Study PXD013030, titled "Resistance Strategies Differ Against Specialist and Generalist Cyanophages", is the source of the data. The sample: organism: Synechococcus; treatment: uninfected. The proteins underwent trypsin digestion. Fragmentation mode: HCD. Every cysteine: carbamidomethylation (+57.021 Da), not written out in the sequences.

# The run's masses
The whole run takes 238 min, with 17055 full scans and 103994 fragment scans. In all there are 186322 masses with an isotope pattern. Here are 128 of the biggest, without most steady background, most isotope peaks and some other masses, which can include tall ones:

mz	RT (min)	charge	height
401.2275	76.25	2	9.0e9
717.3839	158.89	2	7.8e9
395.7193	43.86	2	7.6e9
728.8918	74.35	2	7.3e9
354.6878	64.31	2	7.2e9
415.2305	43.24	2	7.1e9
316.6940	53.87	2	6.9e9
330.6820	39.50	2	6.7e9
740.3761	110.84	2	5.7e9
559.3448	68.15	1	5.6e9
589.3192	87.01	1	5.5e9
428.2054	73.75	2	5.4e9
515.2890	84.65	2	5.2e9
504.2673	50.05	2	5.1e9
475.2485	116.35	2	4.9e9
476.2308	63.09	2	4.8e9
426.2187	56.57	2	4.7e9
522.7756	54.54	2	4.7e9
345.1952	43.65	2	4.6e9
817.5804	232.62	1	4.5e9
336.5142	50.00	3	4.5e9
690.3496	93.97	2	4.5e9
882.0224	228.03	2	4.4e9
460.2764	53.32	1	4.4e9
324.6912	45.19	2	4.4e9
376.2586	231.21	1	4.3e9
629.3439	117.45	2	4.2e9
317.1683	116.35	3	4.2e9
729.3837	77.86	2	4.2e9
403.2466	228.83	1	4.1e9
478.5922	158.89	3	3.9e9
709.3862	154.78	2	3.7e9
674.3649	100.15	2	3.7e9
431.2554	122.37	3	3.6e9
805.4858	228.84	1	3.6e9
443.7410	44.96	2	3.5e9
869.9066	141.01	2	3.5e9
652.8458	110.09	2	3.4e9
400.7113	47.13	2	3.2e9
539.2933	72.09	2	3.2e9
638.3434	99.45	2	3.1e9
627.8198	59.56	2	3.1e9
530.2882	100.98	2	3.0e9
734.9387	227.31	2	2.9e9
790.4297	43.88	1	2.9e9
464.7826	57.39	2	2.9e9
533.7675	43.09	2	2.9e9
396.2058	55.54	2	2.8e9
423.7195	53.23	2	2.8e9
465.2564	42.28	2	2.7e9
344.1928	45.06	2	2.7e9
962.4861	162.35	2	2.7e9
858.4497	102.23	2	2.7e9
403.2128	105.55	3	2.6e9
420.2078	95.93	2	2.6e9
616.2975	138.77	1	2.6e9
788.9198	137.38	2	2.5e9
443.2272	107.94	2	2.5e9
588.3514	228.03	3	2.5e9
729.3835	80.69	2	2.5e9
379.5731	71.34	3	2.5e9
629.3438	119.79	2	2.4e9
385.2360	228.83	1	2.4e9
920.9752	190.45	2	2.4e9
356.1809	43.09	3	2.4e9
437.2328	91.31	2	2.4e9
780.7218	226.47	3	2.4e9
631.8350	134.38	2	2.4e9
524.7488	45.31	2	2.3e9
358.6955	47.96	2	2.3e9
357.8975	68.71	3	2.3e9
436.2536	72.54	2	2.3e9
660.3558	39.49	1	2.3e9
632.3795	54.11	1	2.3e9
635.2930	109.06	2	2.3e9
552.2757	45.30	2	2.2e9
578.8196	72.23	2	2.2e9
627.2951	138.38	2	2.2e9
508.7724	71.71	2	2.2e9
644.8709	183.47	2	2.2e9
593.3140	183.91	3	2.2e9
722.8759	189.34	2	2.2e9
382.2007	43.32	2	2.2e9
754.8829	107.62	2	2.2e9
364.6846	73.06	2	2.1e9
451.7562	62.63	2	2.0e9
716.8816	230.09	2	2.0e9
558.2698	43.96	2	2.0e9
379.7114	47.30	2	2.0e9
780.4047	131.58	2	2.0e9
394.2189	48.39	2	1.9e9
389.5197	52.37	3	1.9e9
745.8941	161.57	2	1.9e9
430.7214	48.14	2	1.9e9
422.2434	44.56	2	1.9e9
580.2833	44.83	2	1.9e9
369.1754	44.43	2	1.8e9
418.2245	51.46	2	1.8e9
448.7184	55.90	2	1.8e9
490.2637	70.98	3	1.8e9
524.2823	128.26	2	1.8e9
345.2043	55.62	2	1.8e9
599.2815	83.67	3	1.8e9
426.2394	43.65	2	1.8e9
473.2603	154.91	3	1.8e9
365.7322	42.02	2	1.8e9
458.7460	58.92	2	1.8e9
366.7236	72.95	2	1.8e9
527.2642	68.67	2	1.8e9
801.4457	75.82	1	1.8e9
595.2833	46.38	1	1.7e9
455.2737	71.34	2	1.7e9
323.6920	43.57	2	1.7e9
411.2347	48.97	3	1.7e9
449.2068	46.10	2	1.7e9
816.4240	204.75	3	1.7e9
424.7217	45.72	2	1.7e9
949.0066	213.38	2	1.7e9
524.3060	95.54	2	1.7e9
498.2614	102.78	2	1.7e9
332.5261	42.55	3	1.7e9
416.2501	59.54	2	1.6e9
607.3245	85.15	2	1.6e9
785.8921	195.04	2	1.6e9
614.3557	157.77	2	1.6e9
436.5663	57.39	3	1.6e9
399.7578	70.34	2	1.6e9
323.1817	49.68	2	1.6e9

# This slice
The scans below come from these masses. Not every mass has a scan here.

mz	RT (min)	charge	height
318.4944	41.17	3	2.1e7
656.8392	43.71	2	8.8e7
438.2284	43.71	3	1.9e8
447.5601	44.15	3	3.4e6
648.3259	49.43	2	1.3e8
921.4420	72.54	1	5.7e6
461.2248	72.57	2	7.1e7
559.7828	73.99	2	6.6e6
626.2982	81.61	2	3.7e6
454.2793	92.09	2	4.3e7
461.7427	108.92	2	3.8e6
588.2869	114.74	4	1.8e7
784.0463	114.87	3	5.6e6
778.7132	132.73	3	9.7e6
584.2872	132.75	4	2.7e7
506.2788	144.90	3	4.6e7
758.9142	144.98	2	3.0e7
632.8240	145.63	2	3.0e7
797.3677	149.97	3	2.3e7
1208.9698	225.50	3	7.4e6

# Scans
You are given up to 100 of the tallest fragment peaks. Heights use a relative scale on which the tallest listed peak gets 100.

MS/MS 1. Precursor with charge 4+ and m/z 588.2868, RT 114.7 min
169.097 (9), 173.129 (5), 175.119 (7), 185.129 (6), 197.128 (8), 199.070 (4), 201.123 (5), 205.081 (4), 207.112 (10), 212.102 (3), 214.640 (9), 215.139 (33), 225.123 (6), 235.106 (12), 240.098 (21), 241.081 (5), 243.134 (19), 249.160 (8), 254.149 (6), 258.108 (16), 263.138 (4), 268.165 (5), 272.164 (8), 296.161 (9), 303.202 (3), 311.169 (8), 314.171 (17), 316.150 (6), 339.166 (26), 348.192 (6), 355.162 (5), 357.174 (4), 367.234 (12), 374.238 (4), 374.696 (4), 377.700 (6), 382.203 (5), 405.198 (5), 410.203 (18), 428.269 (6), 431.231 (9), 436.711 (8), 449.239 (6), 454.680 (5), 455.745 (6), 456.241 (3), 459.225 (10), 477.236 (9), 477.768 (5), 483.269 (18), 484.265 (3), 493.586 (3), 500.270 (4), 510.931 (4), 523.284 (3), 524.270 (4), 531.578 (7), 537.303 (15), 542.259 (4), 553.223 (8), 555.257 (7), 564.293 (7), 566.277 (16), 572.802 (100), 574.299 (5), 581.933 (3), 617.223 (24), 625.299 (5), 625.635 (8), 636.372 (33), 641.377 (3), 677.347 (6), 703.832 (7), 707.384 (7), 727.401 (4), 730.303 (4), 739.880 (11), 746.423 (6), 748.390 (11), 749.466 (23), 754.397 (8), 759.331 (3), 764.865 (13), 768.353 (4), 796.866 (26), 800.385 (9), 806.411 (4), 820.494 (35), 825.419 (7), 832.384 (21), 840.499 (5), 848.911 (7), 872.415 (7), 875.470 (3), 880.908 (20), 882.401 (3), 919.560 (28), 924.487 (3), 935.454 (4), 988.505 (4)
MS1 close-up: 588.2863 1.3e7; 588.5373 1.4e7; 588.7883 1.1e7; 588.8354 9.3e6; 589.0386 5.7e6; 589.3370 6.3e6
Call: ELAYLPAGEM[Oxidation]DPHGVPNDRPR
Match confidence: almost certain, 99%
Fragment assignments: y1 175.119, y3 428.269, y3++ 214.640, y6 754.397, y6++ 377.700, y8++ 455.745, y9++ 524.270, y10++ 572.802, y10+++ 382.203, y12++ 703.832, y13++ 768.353, y14++ 796.866, y14+++ 531.578, y15++ 832.384, y15+++ 555.257, y16++ 880.908, y17+++ 625.299, b2 243.134, b3 314.171, b4 477.236, y10-NH3++ 564.293, y14-CH4SO++ 764.865, y15-CH4SO++ 800.385, y16-CH4SO++ 848.911, b2-H2O 225.123, b3-H2O 296.161, b4-H2O 459.225, a2 215.139, a4 449.239, internal AGE-H2O 240.098, internal GVP 254.149, internal AGE 258.108, internal VPN 311.169, internal LAY 348.192, internal PAGE 355.162, internal PAGEM[Oxidation]D 617.223, y17+++ isotope 625.635

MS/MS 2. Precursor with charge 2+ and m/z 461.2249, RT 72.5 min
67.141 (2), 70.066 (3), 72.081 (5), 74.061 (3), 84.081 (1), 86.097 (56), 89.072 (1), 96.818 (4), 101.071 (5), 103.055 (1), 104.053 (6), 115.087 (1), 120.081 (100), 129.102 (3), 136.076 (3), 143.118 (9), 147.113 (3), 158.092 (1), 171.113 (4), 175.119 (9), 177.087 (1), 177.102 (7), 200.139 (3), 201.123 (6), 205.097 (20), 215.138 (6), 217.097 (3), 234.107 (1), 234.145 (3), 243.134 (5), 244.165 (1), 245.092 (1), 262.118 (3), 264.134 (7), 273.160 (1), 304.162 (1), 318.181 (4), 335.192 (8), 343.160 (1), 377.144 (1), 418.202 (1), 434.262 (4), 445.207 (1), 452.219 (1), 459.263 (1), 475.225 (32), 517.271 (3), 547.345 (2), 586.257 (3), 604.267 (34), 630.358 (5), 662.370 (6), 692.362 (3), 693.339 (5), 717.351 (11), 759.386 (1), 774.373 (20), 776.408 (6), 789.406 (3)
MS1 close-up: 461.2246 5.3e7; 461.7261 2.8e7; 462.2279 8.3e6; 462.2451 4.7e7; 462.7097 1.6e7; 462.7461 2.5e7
Call: FGLEGNER
Match confidence: almost certain, 99%
Fragment assignments: y1 175.119, y2 304.162, y3 418.202, y4 475.225, y5 604.267, y6 717.351, y7 774.373, b2 205.097, b3 318.181, y1-NH3 158.092, y5-H2O 586.257, a2 177.102, precursor-H2O++ 452.219, internal GL-CO 143.118, internal GL 171.113, internal LE-CO 215.138, internal LE 243.134, imm(L/I) 86.097, imm(F) 120.081

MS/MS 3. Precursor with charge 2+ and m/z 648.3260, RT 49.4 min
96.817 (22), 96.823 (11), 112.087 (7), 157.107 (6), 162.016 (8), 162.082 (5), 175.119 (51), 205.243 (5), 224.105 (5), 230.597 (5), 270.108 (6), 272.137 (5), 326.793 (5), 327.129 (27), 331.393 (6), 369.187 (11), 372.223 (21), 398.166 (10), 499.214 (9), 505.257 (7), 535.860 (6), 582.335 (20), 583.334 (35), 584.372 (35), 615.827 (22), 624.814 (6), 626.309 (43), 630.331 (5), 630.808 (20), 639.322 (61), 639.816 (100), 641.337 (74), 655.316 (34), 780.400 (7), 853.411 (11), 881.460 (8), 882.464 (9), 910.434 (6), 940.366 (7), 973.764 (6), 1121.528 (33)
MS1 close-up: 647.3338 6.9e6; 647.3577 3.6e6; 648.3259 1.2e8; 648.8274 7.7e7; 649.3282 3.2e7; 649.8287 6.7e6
Call: [Gln->pyro-Glu]-QSAGATRPTGPNR
Match confidence: almost certain, 99%
Fragment assignments: y1 175.119, y6 641.337, b3 270.108, b4 327.129, b5 398.166, b6 499.214, b7 655.316, b9 853.411, b10 910.434, b12 1121.528, y1-H2O 157.107, y2-NH3 272.137, y3-NH3 369.187, y8-NH3 881.460, y10-NH3++ 505.257, precursor-H2O++ 639.322, precursor-NH3++ 639.816, imm(R-NH3) 112.087

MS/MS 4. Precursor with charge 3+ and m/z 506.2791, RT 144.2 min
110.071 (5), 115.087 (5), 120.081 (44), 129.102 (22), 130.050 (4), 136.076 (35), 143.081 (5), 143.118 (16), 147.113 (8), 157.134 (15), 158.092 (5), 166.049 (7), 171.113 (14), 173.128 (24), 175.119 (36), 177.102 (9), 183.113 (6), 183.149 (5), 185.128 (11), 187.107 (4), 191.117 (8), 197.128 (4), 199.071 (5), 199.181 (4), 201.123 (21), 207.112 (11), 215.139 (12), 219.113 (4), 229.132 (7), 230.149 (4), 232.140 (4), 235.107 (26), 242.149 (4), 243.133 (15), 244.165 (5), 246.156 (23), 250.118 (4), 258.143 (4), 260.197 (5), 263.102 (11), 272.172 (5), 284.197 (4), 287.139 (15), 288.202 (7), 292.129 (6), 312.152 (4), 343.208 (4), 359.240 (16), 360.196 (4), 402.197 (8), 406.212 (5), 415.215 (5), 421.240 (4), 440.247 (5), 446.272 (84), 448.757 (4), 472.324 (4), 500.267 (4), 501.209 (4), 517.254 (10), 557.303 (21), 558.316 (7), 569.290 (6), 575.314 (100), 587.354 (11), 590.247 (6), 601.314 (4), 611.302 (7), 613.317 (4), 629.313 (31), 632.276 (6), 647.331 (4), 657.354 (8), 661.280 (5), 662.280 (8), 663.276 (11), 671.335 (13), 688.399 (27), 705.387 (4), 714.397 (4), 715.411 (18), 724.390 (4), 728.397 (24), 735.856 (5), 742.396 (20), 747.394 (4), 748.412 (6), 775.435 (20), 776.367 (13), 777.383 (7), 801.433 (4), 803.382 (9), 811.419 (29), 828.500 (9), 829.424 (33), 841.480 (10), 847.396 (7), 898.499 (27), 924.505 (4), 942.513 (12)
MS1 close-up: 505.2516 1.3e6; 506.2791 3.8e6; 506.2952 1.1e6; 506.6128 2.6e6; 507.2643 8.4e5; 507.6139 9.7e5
Call: KLEEELSLESIAR
Match confidence: almost certain, 99%
Fragment assignments: y1 175.119, y2 246.156, y3 359.240, y4 446.272, y5 575.314, y6 688.399, y7 775.435, b4 500.267, b5 629.313, b6 742.396, b7 829.424, b7++ 415.215, b8 942.513, y1-NH3 158.092, y2-NH3 229.132, y5-H2O 557.303, b5-H2O 611.302, b6-H2O 724.390, b7-H2O 811.419, b7-H2O++ 406.212, b8-H2O 924.505, a6 714.397, a7 801.433, internal IA-CO 157.134, internal LS-CO 173.128, internal LS-H2O 183.113, internal IA 185.128, internal LS 201.123, internal LE-CO 215.139, internal LE 243.133

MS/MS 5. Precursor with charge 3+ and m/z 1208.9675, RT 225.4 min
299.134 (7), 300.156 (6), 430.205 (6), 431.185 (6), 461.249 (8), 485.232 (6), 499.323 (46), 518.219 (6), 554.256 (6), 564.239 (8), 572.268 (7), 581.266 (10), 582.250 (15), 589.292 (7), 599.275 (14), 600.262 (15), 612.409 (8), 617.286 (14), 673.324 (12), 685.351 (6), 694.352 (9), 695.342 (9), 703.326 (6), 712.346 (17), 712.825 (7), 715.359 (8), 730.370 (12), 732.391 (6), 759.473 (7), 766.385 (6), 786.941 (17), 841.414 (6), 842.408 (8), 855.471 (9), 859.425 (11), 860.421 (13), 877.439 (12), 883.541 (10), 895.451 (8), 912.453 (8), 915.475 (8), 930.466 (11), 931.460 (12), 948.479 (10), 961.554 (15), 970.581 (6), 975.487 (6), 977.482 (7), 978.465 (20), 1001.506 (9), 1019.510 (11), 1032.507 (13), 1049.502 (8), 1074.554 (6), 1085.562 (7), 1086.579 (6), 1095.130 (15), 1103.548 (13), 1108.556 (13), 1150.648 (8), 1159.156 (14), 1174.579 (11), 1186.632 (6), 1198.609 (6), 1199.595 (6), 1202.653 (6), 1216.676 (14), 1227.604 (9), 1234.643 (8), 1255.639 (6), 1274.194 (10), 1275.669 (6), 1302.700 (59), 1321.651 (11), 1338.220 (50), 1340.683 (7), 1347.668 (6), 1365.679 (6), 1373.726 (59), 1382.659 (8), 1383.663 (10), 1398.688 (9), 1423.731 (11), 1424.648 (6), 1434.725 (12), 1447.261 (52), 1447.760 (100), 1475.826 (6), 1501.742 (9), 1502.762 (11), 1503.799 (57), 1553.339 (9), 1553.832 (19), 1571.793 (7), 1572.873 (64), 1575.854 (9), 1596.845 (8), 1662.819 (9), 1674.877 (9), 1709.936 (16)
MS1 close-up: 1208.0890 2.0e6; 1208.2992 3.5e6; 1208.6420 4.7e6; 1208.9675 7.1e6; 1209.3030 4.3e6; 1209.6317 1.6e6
Call: GSTANSVLFAAGDDQPAVLVHPPGAAYSAVFLPALAK isolated at M+2
Match confidence: almost certain, 99%
Fragment assignments: y5 499.323, y6 612.409, y7 759.473, y15 1475.826, y16 1572.873, y16++ 786.941, y17 1709.936, y17++ 855.471, y19++ 961.554, y22++ 1095.130, y23++ 1159.156, y24++ 1216.676, y25++ 1274.194, y26++ 1302.700, y27++ 1338.220, y28++ 1373.726, y29++ 1447.261, y30++ 1503.799, y31++ 1553.339, y32++ 1596.845, b5 431.185, b6 518.219, b7 617.286, b8 730.370, b9 877.439, b10 948.479, b11 1019.510, b22++ 1074.554, b28++ 1347.668, y23-NH3++ 1150.648, b4-H2O 299.134, b7-H2O 599.275, b7-NH3 600.262, b9-H2O 859.425, b9-NH3 860.421, b10-H2O 930.466, b10-NH3 931.460, b11-H2O 1001.506, b30-H2O++ 1423.731, a7 589.292, y29++ isotope 1447.760, y31++ isotope 1553.832

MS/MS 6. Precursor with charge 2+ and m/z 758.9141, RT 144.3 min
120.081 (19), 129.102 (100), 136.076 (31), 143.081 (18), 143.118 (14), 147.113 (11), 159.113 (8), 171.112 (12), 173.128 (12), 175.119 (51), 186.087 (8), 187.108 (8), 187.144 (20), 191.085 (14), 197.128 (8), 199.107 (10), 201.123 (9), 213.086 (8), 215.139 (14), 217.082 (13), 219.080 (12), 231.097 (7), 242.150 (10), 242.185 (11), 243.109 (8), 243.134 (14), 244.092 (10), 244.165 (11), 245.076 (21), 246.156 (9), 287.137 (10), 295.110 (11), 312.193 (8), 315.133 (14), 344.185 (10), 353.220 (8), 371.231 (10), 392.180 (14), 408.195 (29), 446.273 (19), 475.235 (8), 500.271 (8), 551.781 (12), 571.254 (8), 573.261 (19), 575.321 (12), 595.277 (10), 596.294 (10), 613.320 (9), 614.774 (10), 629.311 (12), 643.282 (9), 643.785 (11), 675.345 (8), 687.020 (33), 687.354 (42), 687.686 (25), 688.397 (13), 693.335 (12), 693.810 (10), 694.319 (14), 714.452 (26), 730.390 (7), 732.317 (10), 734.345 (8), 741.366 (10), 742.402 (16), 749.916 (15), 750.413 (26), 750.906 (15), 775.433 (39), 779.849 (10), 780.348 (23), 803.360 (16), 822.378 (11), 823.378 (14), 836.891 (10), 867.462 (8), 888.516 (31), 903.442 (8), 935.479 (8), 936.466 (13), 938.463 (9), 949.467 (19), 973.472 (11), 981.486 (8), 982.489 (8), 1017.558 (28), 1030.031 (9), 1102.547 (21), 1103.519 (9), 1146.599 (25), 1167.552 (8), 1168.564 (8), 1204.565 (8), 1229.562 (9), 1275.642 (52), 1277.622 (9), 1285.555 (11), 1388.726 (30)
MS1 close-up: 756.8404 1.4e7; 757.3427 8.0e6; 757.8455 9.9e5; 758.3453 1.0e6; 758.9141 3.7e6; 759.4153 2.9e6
The same neutral mass as scan 4, at another charge and at about the same time. Recurring here: scan 4's b4, b5, b6, y1, y2, y4, y6 and y7.
Call: KLEEELSLESIAR
Match confidence: almost certain, 99%
Fragment assignments: y1 175.119, y2 246.156, y4 446.273, y6 688.397, y7 775.433, y8 888.516, y9 1017.558, y10 1146.599, y11 1275.642, y12 1388.726, b2 242.185, b3 371.231, b4 500.271, b5 629.311, b6 742.402, b3-H2O 353.220, precursor-H2O++ 749.916, precursor-H2O++ isotope 750.413

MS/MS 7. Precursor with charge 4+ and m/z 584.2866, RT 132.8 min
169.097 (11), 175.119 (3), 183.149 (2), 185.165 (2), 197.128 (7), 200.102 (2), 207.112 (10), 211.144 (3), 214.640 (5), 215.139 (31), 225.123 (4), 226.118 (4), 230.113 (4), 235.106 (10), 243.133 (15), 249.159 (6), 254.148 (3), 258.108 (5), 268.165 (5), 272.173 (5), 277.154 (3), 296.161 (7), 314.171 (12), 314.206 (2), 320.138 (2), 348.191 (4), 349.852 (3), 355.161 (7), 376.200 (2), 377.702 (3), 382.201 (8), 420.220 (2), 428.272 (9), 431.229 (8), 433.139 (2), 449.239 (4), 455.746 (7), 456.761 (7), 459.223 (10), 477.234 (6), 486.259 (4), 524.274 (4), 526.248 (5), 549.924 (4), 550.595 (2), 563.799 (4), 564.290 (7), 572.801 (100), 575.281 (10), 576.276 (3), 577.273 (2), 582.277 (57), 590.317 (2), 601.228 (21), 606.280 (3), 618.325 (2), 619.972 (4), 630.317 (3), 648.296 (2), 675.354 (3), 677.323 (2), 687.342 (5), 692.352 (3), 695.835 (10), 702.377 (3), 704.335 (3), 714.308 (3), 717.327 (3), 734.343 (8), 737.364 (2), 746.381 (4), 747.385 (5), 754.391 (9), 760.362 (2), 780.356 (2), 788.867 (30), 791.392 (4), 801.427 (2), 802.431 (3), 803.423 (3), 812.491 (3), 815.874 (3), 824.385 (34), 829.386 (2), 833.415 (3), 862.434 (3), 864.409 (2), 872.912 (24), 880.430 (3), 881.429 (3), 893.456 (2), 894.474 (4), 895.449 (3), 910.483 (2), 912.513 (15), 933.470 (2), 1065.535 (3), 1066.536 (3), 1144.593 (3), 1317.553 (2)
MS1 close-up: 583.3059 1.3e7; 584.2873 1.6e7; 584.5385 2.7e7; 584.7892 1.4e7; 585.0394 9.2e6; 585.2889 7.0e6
Relative to scan 1, the neutral mass is about 16.00 Da lighter. The peaks in common include that scan's y3, y3++, y6, y6++, y8++, y9++, y10++ and y10+++. Shifted by that mass, divided by the ion's charge: that scan's y12++ to 695.835, y13++ to 760.362, y14++ to 788.867, y14+++ to 526.248, y15++ to 824.385.
Call: ELAYLPAGEMDPHGVPNDRPR
Match confidence: almost certain, 99%
Fragment assignments: y1 175.119, y2 272.173, y3 428.272, y3++ 214.640, y6 754.391, y6++ 377.702, y8 910.483, y8++ 455.746, y9++ 524.274, y9+++ 349.852, y10 1144.593, y10++ 572.801, y10+++ 382.201, y11++ 630.317, y12++ 695.835, y13++ 760.362, y14++ 788.867, y14+++ 526.248, y15++ 824.385, y15+++ 549.924, y16++ 872.912, y16+++ 582.277, y17+++ 619.972, b2 243.133, b3 314.171, b4 477.234, b5 590.317, y6-NH3 737.364, y8-NH3 893.456, y10-H2O++ 563.799, y10-NH3++ 564.290, y14-NH3++ 780.356, y15-NH3++ 815.874, b2-H2O 225.123, b3-H2O 296.161, b4-H2O 459.223, a2 215.139, a4 449.239, internal PA 169.097, internal LP-CO 183.149, internal VP 197.128, internal AY-CO 207.112, internal LP 211.144, internal PAG 226.118, internal AY 235.106, internal YL-CO 249.159, internal GVP 254.148, internal AGE 258.108, internal YL 277.154, internal LAY 348.191, internal PAGE 355.161, internal GEMD 433.139, internal PAGEMD 601.228

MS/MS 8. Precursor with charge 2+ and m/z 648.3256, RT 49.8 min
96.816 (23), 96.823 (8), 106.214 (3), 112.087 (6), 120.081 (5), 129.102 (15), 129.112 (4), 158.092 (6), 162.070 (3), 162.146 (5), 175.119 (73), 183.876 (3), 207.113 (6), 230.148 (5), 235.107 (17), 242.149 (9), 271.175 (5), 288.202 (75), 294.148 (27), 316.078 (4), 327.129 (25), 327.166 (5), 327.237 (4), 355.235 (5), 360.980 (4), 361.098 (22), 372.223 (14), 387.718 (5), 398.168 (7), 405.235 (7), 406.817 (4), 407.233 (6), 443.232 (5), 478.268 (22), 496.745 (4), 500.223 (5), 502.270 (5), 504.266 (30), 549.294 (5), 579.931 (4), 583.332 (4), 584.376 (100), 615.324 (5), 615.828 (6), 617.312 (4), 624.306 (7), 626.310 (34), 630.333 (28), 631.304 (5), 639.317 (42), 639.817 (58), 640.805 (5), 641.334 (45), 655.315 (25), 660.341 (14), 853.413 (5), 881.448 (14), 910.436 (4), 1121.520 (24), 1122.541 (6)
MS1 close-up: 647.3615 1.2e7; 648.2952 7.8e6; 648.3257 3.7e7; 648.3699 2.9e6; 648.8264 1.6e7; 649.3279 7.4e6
Same precursor as scan 3 and at about the same time. The peaks in common include scan 3's b4, b5, b7, b9, b10, b12, y1 and y6.
Call: [Gln->pyro-Glu]-QSAGATRPTGPNR
Match confidence: almost certain, 99%
Fragment assignments: y1 175.119, y4 443.232, y6 641.334, y11++ 549.294, b4 327.129, b5 398.168, b7 655.315, b9 853.413, b10 910.436, b12 1121.520, y1-NH3 158.092, y6-NH3 624.306, y8-NH3 881.448, precursor-H2O++ 639.317, precursor-NH3++ 639.817, imm(R-NH3) 112.087, imm(R) 129.112

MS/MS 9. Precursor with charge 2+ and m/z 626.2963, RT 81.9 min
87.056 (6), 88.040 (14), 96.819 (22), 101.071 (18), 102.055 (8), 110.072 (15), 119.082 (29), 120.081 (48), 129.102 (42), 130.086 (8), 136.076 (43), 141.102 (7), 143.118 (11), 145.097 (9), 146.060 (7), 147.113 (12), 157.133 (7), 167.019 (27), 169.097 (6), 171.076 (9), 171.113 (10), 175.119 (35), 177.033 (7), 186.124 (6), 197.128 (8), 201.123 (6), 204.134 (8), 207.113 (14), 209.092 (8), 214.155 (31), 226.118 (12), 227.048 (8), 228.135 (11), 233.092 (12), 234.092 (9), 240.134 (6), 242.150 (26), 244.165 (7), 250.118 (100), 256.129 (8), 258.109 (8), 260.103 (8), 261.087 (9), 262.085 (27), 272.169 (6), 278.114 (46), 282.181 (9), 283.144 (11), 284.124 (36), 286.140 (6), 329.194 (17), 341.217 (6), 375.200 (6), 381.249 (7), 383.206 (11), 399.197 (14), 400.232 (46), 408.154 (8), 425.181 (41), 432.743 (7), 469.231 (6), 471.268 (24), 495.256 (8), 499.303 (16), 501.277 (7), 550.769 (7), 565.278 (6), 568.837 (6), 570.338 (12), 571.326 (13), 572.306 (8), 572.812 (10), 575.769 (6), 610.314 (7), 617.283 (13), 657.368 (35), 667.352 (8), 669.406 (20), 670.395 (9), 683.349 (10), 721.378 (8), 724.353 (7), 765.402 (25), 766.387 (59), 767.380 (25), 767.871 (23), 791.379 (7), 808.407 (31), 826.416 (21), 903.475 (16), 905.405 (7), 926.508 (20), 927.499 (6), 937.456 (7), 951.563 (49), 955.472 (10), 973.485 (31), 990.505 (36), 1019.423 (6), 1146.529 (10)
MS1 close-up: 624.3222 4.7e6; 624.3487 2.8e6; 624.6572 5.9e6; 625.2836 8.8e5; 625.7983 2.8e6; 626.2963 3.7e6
Call: TCSSM[Oxidation]GLGIGPR
Match confidence: highly likely, 90%
Fragment assignments: y1 175.119, y2 272.169, y3 329.194, y5 499.303, y7 669.406, y9 903.475, y10 990.505, y11++ 575.769, b2 262.085, y10-CH4SO 926.508, y10-NH3 973.485, a2 234.092, precursor-H2O++ 617.283

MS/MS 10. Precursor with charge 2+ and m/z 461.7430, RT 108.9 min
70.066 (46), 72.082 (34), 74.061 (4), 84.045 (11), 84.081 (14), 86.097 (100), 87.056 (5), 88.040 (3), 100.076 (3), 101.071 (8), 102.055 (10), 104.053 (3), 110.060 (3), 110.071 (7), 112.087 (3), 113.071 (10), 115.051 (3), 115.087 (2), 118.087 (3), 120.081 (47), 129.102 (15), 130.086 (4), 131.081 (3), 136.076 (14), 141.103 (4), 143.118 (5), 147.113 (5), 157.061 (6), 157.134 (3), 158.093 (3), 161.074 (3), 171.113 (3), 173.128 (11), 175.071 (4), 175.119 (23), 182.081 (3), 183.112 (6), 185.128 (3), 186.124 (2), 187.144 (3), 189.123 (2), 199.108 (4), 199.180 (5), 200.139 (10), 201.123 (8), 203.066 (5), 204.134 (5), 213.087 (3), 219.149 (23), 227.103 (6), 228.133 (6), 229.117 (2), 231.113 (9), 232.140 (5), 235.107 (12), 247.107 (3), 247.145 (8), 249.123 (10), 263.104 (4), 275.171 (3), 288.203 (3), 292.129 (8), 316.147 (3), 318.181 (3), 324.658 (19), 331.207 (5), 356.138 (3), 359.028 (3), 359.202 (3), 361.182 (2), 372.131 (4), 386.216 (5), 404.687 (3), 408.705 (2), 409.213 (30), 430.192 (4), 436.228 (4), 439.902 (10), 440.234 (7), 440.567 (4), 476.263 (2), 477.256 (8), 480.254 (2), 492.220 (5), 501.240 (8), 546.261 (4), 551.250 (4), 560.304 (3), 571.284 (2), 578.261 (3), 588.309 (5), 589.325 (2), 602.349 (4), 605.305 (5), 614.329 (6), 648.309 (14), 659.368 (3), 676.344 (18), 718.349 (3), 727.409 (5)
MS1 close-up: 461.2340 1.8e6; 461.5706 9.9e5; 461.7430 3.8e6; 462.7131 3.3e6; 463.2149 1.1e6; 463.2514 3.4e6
Call: FVALMADR
Match confidence: highly likely, 95%
Fragment assignments: y1 175.119, y3 361.182, y4 492.220, y5 605.305, y6 676.344, b2 247.145, b3 318.181, y1-NH3 158.093, a2 219.149, imm(V) 72.082, imm(L/I) 86.097, imm(D) 88.040, imm(M) 104.053, imm(R-NH3) 112.087, imm(F) 120.081

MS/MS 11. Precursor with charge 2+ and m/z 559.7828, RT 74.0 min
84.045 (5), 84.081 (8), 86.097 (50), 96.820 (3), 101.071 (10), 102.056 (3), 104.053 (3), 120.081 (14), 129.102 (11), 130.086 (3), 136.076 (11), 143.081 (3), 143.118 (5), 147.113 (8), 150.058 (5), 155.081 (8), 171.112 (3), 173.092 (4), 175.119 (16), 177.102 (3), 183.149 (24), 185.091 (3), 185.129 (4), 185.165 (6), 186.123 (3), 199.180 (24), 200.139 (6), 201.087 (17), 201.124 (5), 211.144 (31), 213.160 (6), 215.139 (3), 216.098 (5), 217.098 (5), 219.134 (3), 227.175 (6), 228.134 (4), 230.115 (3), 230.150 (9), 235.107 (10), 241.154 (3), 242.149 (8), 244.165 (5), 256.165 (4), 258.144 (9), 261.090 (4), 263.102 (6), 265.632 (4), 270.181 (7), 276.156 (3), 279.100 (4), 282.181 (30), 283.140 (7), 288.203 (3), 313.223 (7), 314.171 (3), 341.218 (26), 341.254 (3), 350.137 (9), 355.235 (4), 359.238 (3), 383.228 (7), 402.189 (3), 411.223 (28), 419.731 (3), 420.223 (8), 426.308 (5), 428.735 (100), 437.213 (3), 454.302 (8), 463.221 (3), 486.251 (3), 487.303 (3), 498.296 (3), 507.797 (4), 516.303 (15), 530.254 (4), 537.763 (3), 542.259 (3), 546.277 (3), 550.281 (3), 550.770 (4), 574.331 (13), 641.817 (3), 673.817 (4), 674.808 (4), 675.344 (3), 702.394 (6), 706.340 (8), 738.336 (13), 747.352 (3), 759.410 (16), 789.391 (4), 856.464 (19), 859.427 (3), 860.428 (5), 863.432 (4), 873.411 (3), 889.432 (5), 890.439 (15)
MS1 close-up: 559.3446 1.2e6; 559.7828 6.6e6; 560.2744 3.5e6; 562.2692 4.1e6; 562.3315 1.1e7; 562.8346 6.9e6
Call: FDPGQSQAIR
Match confidence: almost certain, 99%
Fragment assignments: y1 175.119, y2 288.203, y3 359.238, y4 487.303, y5 574.331, y6 702.394, y7 759.410, y8 856.464, y8++ 428.735, y9++ 486.251, b2 263.102, y8-H2O++ 419.731, y8-NH3++ 420.223, a2 235.107, internal PGQ 283.140, imm(Q-NH3) 84.045, imm(L/I) 86.097, imm(Q) 101.071, imm(F) 120.081

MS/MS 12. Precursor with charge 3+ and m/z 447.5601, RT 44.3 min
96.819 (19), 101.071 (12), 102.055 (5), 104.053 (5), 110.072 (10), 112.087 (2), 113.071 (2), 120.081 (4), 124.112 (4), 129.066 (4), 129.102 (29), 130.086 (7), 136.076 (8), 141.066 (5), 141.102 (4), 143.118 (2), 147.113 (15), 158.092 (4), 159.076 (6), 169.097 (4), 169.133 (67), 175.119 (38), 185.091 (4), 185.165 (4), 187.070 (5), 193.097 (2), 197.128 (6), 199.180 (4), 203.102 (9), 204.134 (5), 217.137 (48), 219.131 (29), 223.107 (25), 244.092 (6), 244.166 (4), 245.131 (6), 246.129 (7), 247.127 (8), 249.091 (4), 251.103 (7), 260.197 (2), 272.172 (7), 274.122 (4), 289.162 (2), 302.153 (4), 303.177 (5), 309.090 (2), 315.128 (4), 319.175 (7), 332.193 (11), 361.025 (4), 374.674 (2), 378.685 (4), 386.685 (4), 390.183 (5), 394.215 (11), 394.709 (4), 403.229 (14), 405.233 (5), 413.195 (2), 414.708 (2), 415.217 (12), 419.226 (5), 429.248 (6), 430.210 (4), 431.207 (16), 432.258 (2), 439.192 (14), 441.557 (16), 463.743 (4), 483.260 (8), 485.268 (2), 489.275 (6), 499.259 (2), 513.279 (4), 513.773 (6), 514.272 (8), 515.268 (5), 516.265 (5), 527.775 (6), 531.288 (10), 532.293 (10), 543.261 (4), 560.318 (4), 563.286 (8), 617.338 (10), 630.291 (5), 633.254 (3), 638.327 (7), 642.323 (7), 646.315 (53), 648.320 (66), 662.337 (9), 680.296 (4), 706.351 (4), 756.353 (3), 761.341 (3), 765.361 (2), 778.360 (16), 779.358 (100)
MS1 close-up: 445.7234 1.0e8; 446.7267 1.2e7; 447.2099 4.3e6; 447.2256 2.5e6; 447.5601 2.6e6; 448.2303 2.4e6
Call: unassigned

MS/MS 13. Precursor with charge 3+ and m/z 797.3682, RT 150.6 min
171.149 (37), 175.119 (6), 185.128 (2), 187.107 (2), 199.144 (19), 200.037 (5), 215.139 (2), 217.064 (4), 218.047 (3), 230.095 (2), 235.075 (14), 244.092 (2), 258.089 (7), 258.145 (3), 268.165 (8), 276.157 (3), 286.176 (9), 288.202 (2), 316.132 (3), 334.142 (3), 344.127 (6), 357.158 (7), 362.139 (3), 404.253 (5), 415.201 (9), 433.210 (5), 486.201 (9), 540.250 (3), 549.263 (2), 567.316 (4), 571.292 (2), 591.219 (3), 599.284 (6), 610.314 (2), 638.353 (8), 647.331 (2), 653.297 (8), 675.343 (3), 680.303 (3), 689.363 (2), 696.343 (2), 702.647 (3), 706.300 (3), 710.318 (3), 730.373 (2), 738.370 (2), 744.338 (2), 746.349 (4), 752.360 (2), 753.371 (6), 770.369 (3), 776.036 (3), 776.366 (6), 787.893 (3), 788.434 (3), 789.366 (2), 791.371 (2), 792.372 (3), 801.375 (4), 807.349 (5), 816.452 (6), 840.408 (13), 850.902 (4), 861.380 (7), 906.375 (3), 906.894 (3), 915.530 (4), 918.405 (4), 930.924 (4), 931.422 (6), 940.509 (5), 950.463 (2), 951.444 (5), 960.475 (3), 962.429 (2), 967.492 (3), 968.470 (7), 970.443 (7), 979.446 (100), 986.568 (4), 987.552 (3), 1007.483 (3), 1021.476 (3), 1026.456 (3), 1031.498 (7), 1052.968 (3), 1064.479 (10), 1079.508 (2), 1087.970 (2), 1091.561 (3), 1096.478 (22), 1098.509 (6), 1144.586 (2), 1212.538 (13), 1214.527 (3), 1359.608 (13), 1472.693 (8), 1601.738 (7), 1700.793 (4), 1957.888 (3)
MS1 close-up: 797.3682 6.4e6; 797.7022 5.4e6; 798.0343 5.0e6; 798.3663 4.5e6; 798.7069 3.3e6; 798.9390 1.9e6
Call: VVSM[Oxidation]PCVELFDEQSDAYKEK
Match confidence: almost certain, 99%
Fragment assignments: y2 276.157, y3 404.253, y4 567.316, y5 638.353, y6 753.371, y7 840.408, y8 968.470, y9++ 549.263, y10 1212.538, y11 1359.608, y11++ 680.303, y12 1472.693, y13 1601.738, y13++ 801.375, y14 1700.793, y14++ 850.902, y15++ 930.924, y16 1957.888, y16++ 979.446, y17++ 1052.968, y18++ 1096.478, b2 199.144, b3 286.176, b4 433.210, b7 789.366, b8 918.405, b9 1031.498, y2-H2O 258.145, y8-H2O 950.463, y8-NH3 951.444, y9-H2O 1079.508, y9-H2O++ 540.250, y13-H2O++ 792.372, y16-H2O++ 970.443, y18-CH4SO++ 1064.479, y18-NH3++ 1087.970, b3-H2O 268.165, b4-H2O 415.201, b9-CH4SO 967.492, a2 171.149, precursor-CH4SO+++ 776.036, precursor-H2O+++ 791.371, internal VS 187.107, internal SM[Oxidation]-H2O 217.064, internal PC-CO 230.095, internal SM[Oxidation] 235.075, internal PC 258.089, internal VSM[Oxidation]-H2O 316.132, internal VSM[Oxidation] 334.142, internal PCV 357.158, internal PCVE 486.201, internal PCVEL 599.284, precursor-CH4SO+++ isotope 776.366, y15++ isotope 931.422

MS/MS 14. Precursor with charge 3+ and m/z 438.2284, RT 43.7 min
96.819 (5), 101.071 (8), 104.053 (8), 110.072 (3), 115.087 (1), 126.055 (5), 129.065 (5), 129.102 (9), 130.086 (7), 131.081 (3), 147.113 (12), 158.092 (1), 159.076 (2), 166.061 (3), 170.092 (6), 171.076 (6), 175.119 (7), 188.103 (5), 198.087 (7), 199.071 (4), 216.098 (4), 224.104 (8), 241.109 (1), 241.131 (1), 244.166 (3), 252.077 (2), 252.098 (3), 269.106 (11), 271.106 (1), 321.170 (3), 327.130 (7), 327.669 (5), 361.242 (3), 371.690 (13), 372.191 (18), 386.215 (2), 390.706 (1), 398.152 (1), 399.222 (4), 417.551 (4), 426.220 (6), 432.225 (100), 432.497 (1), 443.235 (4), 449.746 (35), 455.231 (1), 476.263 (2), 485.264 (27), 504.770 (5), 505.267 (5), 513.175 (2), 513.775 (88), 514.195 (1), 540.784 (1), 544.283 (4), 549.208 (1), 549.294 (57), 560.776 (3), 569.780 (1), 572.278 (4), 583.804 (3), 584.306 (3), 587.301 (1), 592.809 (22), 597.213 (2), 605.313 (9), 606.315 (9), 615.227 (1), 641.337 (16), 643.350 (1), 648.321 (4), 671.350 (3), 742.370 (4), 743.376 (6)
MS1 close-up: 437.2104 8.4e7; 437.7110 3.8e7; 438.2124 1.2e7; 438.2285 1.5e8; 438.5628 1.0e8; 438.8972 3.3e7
Against scan 8, the neutral mass is about 17.03 Da heavier. The peaks in common include that scan's y1, y4, y6 and y11++.
Call: QSAGATRPTGPNR
Match confidence: almost certain, 99%
Fragment assignments: y1 175.119, y3 386.215, y4 443.235, y5 544.283, y6 641.337, y6++ 321.170, y7++ 399.222, y8++ 449.746, y9++ 485.264, y10++ 513.775, y11++ 549.294, y12++ 592.809, b2 216.098, b12++ 569.780, y1-NH3 158.092, y7-NH3++ 390.706, y9-H2O++ 476.263, y10-H2O++ 504.770, y10-NH3++ 505.267, y11-NH3++ 540.784, y12-H2O++ 583.804, b2-H2O 198.087, b2-NH3 199.071, b4-NH3 327.130, b7-H2O++ 327.669, b10-H2O++ 455.231, b12-H2O++ 560.776, a1 101.071, a2 188.103, precursor-H2O+++ 432.225, internal AG 129.065, internal SA-CO 131.081, internal SA 159.076, y12-H2O++ isotope 584.306
Probably co-isolated: MHEDTLK (2+, m/z 437.21): y1 147.113, b2 269.106, y3 361.242, b4 513.175, y5 605.313, y6 742.370

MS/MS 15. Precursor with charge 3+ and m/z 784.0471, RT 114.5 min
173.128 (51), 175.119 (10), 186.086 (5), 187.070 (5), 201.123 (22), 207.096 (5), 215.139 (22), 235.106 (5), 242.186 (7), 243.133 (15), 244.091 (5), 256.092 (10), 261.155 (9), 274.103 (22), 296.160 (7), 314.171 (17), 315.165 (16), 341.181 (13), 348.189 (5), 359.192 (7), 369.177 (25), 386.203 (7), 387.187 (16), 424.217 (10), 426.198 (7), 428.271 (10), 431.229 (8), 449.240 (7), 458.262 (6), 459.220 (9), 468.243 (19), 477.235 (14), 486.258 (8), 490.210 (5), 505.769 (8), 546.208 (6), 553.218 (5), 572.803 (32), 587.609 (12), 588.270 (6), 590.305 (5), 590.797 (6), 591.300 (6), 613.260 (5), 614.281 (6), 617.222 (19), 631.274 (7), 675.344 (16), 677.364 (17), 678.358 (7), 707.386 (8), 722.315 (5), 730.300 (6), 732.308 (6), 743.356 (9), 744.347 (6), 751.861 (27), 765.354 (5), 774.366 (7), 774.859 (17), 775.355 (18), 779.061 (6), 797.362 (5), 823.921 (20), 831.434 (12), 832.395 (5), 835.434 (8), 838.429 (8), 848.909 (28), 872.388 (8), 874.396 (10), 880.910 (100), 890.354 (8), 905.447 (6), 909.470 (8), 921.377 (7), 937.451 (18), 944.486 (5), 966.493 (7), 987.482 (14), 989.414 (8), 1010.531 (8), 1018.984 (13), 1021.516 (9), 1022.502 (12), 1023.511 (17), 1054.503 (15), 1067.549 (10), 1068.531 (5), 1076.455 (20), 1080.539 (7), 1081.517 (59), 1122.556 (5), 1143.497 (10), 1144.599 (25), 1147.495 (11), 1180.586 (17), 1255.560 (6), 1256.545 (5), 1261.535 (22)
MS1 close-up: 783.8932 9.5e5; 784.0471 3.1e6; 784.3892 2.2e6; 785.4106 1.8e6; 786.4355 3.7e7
The same neutral mass as scan 1, at another charge and at about the same time. Shared peaks include scan 1's b2, b3, b4, y1, y3, y10++ and y16++.
Call: ELAYLPAGEM[Oxidation]DPHGVPNDRPR
Match confidence: highly likely, 90%
Fragment assignments: y1 175.119, y3 428.271, y10 1144.599, y10++ 572.803, y16++ 880.910, y17++ 937.451, y18++ 1018.984, y19++ 1054.503, b2 243.133, b3 314.171, b4 477.235, y16-CH4SO++ 848.909, y16-NH3++ 872.388, y19-CH4SO++ 1022.502, b3-H2O 296.160, b4-H2O 459.220, a2 215.139, a4 449.240, internal LAY 348.189, internal VPND 426.198, internal PAGEM[Oxidation]D 617.222

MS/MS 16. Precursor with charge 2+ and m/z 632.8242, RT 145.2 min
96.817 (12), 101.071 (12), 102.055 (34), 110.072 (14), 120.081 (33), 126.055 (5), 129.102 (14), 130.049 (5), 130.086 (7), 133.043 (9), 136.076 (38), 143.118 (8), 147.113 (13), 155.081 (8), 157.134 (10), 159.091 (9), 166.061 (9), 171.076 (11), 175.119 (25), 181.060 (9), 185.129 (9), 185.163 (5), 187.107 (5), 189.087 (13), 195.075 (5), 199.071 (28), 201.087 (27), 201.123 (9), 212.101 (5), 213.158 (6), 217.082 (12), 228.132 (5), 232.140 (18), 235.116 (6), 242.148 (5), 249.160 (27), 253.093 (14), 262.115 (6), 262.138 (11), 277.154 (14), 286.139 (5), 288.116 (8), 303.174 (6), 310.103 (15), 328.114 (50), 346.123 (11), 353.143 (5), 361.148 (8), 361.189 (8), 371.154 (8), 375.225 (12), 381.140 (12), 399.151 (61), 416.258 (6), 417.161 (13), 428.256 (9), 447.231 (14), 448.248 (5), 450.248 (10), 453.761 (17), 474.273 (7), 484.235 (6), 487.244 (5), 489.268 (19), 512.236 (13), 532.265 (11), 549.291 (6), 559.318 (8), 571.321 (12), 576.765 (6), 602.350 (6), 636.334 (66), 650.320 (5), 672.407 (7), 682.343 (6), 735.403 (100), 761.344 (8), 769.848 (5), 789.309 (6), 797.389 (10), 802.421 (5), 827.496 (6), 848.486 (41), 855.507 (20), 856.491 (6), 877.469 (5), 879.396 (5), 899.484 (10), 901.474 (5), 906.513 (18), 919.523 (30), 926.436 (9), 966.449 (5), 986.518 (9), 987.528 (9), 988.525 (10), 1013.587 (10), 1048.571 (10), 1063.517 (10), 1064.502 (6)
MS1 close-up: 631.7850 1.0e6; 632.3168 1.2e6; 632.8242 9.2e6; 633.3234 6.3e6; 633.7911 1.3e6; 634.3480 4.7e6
Call: ESEAIVFNLDK
Match confidence: almost certain, 99%
Fragment assignments: y1 147.113, y2 262.138, y3 375.225, y4 489.268, y5 636.334, y6 735.403, y7 848.486, y8 919.523, y9 1048.571, b2 217.082, b3 346.123, b4 417.161, y1-H2O 129.102, y1-NH3 130.086, b2-H2O 199.071, b3-H2O 328.114, b4-H2O 399.151, b5-H2O 512.236, a1 102.055, a2 189.087, internal AI-CO 157.134, internal AI 185.129, internal IV-CO 185.163, internal EA 201.087, internal IV 213.158, internal NL 228.132, internal SEA 288.116, internal VFN 361.189, internal IVFN 474.273, imm(F) 120.081

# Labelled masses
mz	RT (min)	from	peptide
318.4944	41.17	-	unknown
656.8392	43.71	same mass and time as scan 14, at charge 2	QSAGATRPTGPNR
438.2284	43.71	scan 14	QSAGATRPTGPNR
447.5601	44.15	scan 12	unknown
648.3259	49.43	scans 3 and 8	[Gln->pyro-Glu]-QSAGATRPTGPNR
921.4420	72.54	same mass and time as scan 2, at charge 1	FGLEGNER
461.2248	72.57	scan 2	FGLEGNER
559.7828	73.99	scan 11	FDPGQSQAIR
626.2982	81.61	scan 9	TCSSM[Oxidation]GLGIGPR
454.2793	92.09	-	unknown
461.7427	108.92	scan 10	FVALMADR
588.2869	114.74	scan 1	ELAYLPAGEM[Oxidation]DPHGVPNDRPR
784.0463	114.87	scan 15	ELAYLPAGEM[Oxidation]DPHGVPNDRPR
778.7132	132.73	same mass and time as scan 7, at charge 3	ELAYLPAGEMDPHGVPNDRPR
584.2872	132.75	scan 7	ELAYLPAGEMDPHGVPNDRPR
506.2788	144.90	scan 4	KLEEELSLESIAR
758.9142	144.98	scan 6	KLEEELSLESIAR
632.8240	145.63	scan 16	ESEAIVFNLDK
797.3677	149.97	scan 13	VVSM[Oxidation]PCVELFDEQSDAYKEK
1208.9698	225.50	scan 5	GSTANSVLFAAGDDQPAVLVHPPGAAYSAVFLPALAK isolated at M+2